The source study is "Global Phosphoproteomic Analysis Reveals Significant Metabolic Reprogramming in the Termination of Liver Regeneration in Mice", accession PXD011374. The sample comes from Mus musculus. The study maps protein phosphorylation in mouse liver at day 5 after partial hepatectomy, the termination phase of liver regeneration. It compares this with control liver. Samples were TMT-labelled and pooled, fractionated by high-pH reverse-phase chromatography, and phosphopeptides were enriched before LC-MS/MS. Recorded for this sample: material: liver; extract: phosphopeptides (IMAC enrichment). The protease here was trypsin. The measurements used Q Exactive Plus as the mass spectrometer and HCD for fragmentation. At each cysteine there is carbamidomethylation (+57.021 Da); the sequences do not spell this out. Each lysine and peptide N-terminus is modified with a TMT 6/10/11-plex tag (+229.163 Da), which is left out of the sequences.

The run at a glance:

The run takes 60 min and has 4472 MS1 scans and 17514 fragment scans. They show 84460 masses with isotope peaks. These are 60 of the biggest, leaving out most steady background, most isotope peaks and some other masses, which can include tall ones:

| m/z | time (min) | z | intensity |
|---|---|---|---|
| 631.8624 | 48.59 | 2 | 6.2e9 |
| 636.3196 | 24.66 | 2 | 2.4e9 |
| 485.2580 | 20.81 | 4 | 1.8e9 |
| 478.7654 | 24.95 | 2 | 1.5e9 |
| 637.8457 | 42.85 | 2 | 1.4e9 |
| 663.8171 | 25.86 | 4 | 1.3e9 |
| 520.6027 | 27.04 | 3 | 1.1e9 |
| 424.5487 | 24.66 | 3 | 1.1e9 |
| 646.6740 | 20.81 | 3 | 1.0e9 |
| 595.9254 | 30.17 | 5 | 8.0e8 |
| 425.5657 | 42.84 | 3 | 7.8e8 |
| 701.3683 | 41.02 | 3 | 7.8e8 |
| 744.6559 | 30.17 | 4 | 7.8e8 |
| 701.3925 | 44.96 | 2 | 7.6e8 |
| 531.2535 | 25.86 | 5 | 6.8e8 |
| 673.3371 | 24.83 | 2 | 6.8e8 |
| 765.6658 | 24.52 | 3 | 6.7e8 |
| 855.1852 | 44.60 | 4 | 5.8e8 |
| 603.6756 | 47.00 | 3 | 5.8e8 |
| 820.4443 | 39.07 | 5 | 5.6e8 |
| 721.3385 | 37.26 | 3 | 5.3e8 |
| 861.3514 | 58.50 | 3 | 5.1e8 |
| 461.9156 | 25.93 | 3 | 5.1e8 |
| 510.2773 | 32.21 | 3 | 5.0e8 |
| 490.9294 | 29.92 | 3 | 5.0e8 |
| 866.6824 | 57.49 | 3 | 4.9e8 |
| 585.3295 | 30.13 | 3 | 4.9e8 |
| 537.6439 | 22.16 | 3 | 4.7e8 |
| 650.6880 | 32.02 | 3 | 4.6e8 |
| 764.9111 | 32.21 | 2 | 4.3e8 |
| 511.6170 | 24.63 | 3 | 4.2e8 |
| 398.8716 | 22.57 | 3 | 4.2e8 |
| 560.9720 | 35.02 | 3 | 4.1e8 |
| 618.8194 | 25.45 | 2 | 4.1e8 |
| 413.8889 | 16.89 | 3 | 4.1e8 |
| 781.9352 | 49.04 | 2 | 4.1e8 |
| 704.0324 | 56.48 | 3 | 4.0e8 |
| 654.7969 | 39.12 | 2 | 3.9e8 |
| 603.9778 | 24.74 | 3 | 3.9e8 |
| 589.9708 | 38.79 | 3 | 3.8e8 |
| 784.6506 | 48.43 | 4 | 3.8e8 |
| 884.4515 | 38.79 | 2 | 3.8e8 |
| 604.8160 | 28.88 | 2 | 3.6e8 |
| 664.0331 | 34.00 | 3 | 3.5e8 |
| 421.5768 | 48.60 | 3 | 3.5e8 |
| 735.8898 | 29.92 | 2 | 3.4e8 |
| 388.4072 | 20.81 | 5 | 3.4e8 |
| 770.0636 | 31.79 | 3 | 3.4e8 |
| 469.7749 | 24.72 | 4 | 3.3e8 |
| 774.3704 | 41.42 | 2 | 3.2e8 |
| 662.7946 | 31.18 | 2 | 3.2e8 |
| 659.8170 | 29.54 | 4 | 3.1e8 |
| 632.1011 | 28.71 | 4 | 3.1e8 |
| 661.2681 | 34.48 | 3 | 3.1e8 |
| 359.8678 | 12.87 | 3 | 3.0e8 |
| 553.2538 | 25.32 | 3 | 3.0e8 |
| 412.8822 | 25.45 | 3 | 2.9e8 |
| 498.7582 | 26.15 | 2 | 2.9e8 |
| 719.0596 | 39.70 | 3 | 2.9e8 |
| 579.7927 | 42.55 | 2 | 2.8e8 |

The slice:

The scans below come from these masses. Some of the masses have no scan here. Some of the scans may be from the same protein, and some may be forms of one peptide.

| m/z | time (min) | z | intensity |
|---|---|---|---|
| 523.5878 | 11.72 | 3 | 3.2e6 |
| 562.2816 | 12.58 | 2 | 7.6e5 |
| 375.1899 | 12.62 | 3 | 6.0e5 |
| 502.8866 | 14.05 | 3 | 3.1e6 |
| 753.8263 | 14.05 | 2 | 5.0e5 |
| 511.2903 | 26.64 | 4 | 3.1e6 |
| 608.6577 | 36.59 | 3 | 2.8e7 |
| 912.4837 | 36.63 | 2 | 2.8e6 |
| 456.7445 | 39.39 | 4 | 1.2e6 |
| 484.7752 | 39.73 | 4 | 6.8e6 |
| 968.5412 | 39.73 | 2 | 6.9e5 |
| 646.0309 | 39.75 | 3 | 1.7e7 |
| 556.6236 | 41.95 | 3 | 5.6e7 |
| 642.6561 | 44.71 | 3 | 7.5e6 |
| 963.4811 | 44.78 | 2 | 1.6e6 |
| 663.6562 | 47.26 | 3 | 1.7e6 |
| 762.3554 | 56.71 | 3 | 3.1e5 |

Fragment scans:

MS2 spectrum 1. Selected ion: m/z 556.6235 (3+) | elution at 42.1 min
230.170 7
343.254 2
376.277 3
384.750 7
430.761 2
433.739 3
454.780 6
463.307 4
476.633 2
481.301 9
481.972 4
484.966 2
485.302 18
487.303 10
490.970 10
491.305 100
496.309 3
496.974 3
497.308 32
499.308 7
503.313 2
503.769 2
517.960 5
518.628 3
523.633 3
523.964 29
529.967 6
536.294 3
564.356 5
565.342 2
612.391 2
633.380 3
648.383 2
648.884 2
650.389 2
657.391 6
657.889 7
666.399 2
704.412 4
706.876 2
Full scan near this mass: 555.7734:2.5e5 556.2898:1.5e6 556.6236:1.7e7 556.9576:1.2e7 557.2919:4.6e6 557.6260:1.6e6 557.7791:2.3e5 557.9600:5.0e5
Match: LSS[+79.9663]LRAS[+79.9663]TSK (0.70); or LS[+79.9663]SLRAS[+79.9663]TSK (0.25)
Protein: Small ribosomal subunit protein eS6 (Rps6, P62754)
Peak assignments under the best match: 230.17 -> whole tag | 343.25 -> b1 | 376.28 -> y1 | 384.75 -> b5-H3PO4++ | 430.76 -> y6-H3PO4++ | 433.74 -> b5++ | 463.31 -> y2 | 487.30 -> y7-H3PO4++ | 499.31 -> b3-H3PO4 | 503.77 -> b7-H3PO4++ | 523.96 -> parent-H3PO4+++ | 536.29 -> y7++ | 564.36 -> y3 | 612.39 -> b4-H3PO4 | 633.38 -> y4-H3PO4 | 704.41 -> y5-H3PO4

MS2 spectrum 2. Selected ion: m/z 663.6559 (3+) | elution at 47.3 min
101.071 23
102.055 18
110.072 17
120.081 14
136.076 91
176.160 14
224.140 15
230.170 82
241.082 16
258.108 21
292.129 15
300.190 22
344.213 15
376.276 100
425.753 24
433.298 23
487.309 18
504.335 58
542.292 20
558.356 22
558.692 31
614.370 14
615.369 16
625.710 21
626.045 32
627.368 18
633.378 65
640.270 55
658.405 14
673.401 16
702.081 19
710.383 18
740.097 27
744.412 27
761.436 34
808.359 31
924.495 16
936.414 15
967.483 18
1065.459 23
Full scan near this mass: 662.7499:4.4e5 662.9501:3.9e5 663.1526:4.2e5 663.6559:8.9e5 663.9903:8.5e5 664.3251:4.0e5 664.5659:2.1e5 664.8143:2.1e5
Match: S[+79.9663]WGPAQEYQEQK (0.99)
Protein: F-actin-uncapping protein LRRC16A (Carmil1, Q6EDY6)
Peak assignments: 101.07 -> immonium Q | 102.06 -> immonium E | 136.08 -> immonium Y | 230.17 -> whole tag | 258.11 -> int(QE) | 292.13 -> int(YQ) | 376.28 -> y1 | 487.31 -> y2-NH3 | 504.34 -> y2 | 542.29 -> b3-H3PO4 | 615.37 -> y3-H2O | 633.38 -> y3 | 640.27 -> b3 | 710.38 -> b5-H3PO4 | 744.41 -> y4-NH3 | 761.44 -> y4 | 808.36 -> b5 | 924.50 -> y5 | 936.41 -> b6 | 967.48 -> b7-H3PO4 | 1065.46 -> b7

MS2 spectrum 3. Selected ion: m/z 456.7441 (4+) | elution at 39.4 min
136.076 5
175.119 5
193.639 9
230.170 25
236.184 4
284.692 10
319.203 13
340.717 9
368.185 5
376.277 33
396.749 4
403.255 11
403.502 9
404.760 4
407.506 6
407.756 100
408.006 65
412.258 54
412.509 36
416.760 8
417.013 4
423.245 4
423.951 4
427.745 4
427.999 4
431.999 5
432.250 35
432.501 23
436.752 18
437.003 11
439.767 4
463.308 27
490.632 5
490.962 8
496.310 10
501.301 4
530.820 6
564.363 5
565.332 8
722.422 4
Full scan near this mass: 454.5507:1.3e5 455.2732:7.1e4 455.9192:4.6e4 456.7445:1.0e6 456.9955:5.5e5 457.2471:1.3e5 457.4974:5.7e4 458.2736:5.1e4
Match: RLS[+79.9663]S[+79.9663]LRASTSK (0.90); or RLS[+79.9663]SLRAS[+79.9663]TSK (0.05)
Protein: Small ribosomal subunit protein eS6 (Rps6, P62754)
Peak assignments under the best match: 193.64 -> b1++ | 230.17 -> whole tag | 284.69 -> b3-H3PO4++ | 368.19 -> b6+++ | 376.28 -> y1 | 432.25 -> parent-H3PO4++++ | 432.50 -> parent-H3PO4++++ M+1 | 439.77 -> y6++ | 463.31 -> y2 | 496.31 -> y7++ | 530.82 -> y8-H3PO4++ | 722.42 -> y5

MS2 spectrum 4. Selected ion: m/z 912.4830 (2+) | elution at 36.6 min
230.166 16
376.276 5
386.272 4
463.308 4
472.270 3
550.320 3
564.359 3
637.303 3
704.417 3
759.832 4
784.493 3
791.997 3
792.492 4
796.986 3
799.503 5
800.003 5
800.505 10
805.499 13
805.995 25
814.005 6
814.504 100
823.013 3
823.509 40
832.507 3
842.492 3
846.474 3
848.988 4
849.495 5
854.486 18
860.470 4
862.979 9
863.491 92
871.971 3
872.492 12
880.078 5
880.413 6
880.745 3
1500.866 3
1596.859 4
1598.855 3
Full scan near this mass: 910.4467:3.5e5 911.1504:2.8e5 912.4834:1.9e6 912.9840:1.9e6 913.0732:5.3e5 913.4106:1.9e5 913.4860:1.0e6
Match: RLSS[+79.9663]LRAS[+79.9663]TSK (0.40); or RLS[+79.9663]SLRAS[+79.9663]TSK (0.40); or RLS[+79.9663]S[+79.9663]LRASTSK (0.15)
Protein: Small ribosomal subunit protein eS6 (Rps6, P62754)
Peak assignments under the best match: 376.28 -> y1 | 386.27 -> b1 | 463.31 -> y2 | 564.36 -> y3 | 704.42 -> y5-H3PO4 | 863.49 -> parent-H3PO4++

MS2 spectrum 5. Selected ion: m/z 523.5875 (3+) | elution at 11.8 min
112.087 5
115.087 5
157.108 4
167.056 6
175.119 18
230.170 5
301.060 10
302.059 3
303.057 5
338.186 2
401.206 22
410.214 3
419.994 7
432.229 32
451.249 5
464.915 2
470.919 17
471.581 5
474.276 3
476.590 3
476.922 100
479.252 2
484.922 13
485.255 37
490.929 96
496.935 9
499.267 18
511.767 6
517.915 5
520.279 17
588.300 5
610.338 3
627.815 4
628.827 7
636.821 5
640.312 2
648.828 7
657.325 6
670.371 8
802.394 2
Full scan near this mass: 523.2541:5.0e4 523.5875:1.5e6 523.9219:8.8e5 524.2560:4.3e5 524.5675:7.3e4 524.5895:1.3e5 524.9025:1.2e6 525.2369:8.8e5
Match: SDSRGS[+79.9663]PQGGRR (0.90)
Protein: F-actin-uncapping protein LRRC16A (Carmil1, Q6EDY6)
Peak assignments: 112.09 -> immonium R-NH3 | 157.11 -> y1-H2O | 175.12 -> y1 | 230.17 -> whole tag | 338.19 -> b4++ | 401.21 -> b6-H3PO4++ | 432.23 -> b2 | 490.93 -> parent-H3PO4+++ | 517.92 -> parent-NH3+++ | 520.28 -> y10-H3PO4++ | 648.83 -> b11-H3PO4++ | 670.37 -> y6

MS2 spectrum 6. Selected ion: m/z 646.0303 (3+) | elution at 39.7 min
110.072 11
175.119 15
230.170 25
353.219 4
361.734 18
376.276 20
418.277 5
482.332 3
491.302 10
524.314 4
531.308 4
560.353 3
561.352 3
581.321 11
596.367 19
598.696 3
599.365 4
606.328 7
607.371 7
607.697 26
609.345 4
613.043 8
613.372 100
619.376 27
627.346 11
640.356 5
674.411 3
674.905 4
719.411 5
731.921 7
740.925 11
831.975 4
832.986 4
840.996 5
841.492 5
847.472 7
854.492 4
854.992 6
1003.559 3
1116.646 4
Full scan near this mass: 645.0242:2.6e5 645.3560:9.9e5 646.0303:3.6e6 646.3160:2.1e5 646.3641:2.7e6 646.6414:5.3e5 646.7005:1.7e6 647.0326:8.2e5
Match: RRPT[+79.9663]LGVQLDDK (0.99)
Protein: THO complex subunit 5 homolog (Thoc5, Q8BKT7)
Peak assignments: 230.17 -> whole tag | 361.73 -> b4-H3PO4++ | 376.28 -> y1 | 418.28 -> b5-H3PO4++ | 491.30 -> y2 | 560.35 -> b8-H3PO4++ | 606.33 -> y3 | 609.35 -> b8++ | 613.37 -> parent-H3PO4+++ | 640.36 -> parent-NH3+++ | 674.41 -> b10-H3PO4++ | 719.41 -> y4 | 731.92 -> b11-H3PO4++ | 847.47 -> y5 | 1003.56 -> y7 | 1116.65 -> y8

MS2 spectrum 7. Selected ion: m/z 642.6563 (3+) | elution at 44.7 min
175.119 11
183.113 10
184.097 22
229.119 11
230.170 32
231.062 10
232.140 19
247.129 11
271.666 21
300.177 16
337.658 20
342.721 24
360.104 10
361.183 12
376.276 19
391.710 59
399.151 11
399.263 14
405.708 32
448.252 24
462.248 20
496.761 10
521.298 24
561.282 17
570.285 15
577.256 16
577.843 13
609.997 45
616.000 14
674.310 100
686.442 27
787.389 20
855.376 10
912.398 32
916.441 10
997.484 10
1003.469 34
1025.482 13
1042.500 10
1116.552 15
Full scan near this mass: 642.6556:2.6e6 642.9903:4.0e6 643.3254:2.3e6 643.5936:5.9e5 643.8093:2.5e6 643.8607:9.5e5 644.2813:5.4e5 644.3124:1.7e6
Match: RSS[+79.9663]GLISELPSEEGR (0.65); or RS[+79.9663]SGLISELPSEEGR (0.30)
Protein: F-actin-uncapping protein LRRC16A (Carmil1, Q6EDY6)
Peak assignments under the best match: 175.12 -> y1 | 230.17 -> whole tag | 232.14 -> y2 | 271.67 -> b3-H3PO4++ | 300.18 -> b4-H3PO4++ | 337.66 -> y6++ | 361.18 -> y3 | 405.71 -> b5++ | 462.25 -> b6++ | 496.76 -> b7-H2O++ | 521.30 -> b8-H3PO4++ | 561.28 -> b8-H2O++ | 570.29 -> b8++ | 577.26 -> y5 | 577.84 -> b9-H3PO4++ | 610.00 -> parent-H3PO4+++ | 674.31 -> y6 | 787.39 -> y7 | 916.44 -> y8 | 1003.47 -> y9 | 1116.55 -> y10

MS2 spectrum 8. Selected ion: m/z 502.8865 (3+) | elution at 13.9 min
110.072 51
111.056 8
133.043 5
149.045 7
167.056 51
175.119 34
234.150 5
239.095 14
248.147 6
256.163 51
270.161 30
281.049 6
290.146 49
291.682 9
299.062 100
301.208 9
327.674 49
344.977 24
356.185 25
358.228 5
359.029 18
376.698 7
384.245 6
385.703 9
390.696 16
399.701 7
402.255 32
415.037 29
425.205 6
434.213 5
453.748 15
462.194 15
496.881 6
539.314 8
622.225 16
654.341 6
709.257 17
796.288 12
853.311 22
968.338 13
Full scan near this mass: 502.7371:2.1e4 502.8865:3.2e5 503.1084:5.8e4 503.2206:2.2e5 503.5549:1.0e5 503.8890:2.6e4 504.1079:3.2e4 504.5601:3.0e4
Match: ATHDGSSCGDDR (0.99)
Protein: Lysosome-associated membrane glycoprotein 2 (Lamp2, P17047)
Peak assignments: 110.07 -> immonium H | 133.04 -> immonium C(cam) | 175.12 -> y1 | 270.16 -> b3++ | 290.15 -> y2 | 301.21 -> b1 | 327.67 -> b4++ | 356.19 -> b5++ | 384.25 -> b2-H2O | 390.70 -> b6-H2O++ | 399.70 -> b6++ | 402.26 -> b2 | 434.21 -> b7-H2O++ | 462.19 -> y4 | 496.88 -> parent-H2O+++ | 539.31 -> b3 | 622.23 -> y5 | 654.34 -> b4 | 709.26 -> y6 | 796.29 -> y7 | 853.31 -> y8 | 968.34 -> y9

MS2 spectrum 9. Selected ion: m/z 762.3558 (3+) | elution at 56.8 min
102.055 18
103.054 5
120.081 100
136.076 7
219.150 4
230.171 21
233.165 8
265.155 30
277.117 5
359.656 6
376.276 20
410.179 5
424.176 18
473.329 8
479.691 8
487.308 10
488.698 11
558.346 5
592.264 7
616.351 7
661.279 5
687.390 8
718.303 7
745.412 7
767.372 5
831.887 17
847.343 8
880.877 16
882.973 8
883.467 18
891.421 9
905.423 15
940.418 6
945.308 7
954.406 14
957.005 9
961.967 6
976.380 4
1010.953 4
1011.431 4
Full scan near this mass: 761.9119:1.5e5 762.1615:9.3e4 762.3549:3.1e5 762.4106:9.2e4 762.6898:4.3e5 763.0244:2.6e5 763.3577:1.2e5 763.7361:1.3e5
Match: CSDS[+79.9663]GEEAEKEFIFV (0.95); or CS[+79.9663]DSGEEAEKEFIFV (0.05)
Protein: F-actin-uncapping protein LRRC16A (Carmil1, Q6EDY6)
Peak assignments under the best match: 102.06 -> immonium E | 120.08 -> immonium F | 230.17 -> whole tag | 265.16 -> y2 | 277.12 -> int(EF) | 487.31 -> int(EK) | 558.35 -> int(AEK) | 592.26 -> b3 | 616.35 -> int(EKE) | 661.28 -> b4-H3PO4 | 687.39 -> int(EAEK) | 718.30 -> b5-H3PO4 | 767.37 -> b10-H3PO4++ | 831.89 -> b11-H3PO4++ | 847.34 -> b6-H3PO4 | 880.88 -> b11++ | 905.42 -> b12-H3PO4++ | 945.31 -> b6 | 954.41 -> b12++ | 961.97 -> b13-H3PO4++ | 976.38 -> b7-H3PO4 | 1010.95 -> b13++

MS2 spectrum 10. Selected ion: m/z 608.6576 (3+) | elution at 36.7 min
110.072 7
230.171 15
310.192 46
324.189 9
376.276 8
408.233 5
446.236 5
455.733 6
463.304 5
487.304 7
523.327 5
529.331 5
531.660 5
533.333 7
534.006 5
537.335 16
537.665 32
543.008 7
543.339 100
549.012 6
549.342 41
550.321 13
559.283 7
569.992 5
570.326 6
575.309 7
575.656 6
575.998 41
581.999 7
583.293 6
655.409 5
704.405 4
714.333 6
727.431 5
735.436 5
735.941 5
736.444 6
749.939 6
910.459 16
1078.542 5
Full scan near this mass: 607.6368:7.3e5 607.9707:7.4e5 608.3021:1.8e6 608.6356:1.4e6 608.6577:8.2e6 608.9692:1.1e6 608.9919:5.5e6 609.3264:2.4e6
Match: RLSS[+79.9663]LRAS[+79.9663]TSK (0.35); or RLSS[+79.9663]LRAST[+79.9663]SK (0.30); or RLS[+79.9663]SLRAS[+79.9663]TSK (0.10); or RLS[+79.9663]SLRAST[+79.9663]SK (0.10)
Protein: Small ribosomal subunit protein eS6 (Rps6, P62754), if the peptide is right
Peak assignments under the best match: 230.17 -> whole tag | 376.28 -> y1 | 463.30 -> y2 | 487.30 -> y7-H3PO4++ | 576.00 -> parent-H3PO4+++ | 655.41 -> b4-H3PO4 | 704.41 -> y5-H3PO4 | 714.33 -> y4-NH3

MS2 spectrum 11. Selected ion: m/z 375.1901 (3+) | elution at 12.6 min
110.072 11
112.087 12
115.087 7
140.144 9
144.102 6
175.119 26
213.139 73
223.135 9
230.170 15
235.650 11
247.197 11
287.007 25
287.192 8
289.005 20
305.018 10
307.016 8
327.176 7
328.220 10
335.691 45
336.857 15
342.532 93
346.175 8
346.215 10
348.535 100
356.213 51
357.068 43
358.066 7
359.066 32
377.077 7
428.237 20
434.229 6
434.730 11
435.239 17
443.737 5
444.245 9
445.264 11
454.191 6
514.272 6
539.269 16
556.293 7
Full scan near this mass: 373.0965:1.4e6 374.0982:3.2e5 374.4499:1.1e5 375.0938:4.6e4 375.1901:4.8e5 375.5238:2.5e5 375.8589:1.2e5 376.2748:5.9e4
Match: GS[+79.9663]PQGGRR (0.95)
Protein: F-actin-uncapping protein LRRC16A (Carmil1, Q6EDY6)
Peak assignments: 112.09 -> immonium R-NH3 | 175.12 -> y1 | 223.14 -> y4++ | 230.17 -> whole tag | 287.19 -> b1 | 327.18 -> y6-NH3++ | 335.69 -> y6++ | 342.53 -> parent-H3PO4+++ | 356.21 -> b2-H3PO4 | 428.24 -> y4-NH3 | 445.26 -> y4 | 454.19 -> b2 | 556.29 -> y5-NH3

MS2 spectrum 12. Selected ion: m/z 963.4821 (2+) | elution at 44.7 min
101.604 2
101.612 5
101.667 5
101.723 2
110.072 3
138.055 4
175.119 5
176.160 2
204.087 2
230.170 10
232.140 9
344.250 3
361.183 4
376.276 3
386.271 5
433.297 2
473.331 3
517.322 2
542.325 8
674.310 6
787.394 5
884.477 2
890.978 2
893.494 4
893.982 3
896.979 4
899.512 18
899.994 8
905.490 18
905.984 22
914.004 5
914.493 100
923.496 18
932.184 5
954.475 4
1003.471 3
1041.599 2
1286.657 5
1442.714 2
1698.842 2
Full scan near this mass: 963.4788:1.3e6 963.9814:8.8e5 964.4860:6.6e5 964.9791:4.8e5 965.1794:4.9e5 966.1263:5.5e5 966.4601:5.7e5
Match: RSS[+79.9663]GLISELPSEEGR (0.70); or RS[+79.9663]SGLISELPSEEGR (0.30)
Protein: F-actin-uncapping protein LRRC16A (Carmil1, Q6EDY6)
Peak assignments under the best match: 175.12 -> y1 | 230.17 -> whole tag | 232.14 -> y2 | 361.18 -> y3 | 386.27 -> b1 | 542.33 -> b3-H3PO4 | 674.31 -> y6 | 787.39 -> y7 | 914.49 -> parent-H3PO4++ | 923.50 -> b6 | 954.48 -> parent-H2O++ | 1003.47 -> y9 | 1286.66 -> y12 | 1442.71 -> y14-H3PO4

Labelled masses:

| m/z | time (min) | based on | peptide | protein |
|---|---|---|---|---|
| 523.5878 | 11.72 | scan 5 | SDSRGS[+79.9663]PQGGRR | Carmil1 |
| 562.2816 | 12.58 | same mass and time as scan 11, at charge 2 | GS[+79.9663]PQGGRR | Carmil1 |
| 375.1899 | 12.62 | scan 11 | GS[+79.9663]PQGGRR | Carmil1 |
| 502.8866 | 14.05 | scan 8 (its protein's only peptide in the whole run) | ATHDGSSCGDDR | Lamp2 (rests on one peptide) |
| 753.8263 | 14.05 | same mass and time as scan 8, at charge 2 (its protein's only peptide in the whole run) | ATHDGSSCGDDR | Lamp2 (rests on one peptide) |
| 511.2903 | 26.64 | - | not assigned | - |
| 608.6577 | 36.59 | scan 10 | RLSS[+79.9663]LRAS[+79.9663]TSK (only a guess) | Rps6, if the peptide is right |
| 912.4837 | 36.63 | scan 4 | RLSS[+79.9663]LRAS[+79.9663]TSK (site uncertain) | Rps6 |
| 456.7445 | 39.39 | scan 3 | RLS[+79.9663]S[+79.9663]LRASTSK (site uncertain) | Rps6 |
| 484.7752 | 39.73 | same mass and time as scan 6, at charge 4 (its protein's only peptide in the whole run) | RRPT[+79.9663]LGVQLDDK | Thoc5 (rests on one peptide) |
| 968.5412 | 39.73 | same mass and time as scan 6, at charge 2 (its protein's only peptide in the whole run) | RRPT[+79.9663]LGVQLDDK | Thoc5 (rests on one peptide) |
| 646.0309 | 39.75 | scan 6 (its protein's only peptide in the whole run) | RRPT[+79.9663]LGVQLDDK | Thoc5 (rests on one peptide) |
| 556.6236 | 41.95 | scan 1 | LSS[+79.9663]LRAS[+79.9663]TSK (site uncertain) | Rps6 |
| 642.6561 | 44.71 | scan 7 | RSS[+79.9663]GLISELPSEEGR (site uncertain) | Carmil1 |
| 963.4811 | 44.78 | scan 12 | RSS[+79.9663]GLISELPSEEGR (site uncertain) | Carmil1 |
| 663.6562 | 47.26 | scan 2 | S[+79.9663]WGPAQEYQEQK | Carmil1 |
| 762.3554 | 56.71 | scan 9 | CSDS[+79.9663]GEEAEKEFIFV (site uncertain) | Carmil1 |

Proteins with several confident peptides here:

- Scans 1, 3 and 4: 2 peptides of Small ribosomal subunit protein eS6 (Rps6, P62754). These scans cover residues 233-243 of its 249 residues. Scan 10 may belong here too.
- Scans 2, 5, 7, 9, 11 and 12: 5 peptides of F-actin-uncapping protein LRRC16A (Carmil1, Q6EDY6). These scans cover residues 970-984, 1148-1159, 1335-1346 and 1360-1374 of its 1374 residues.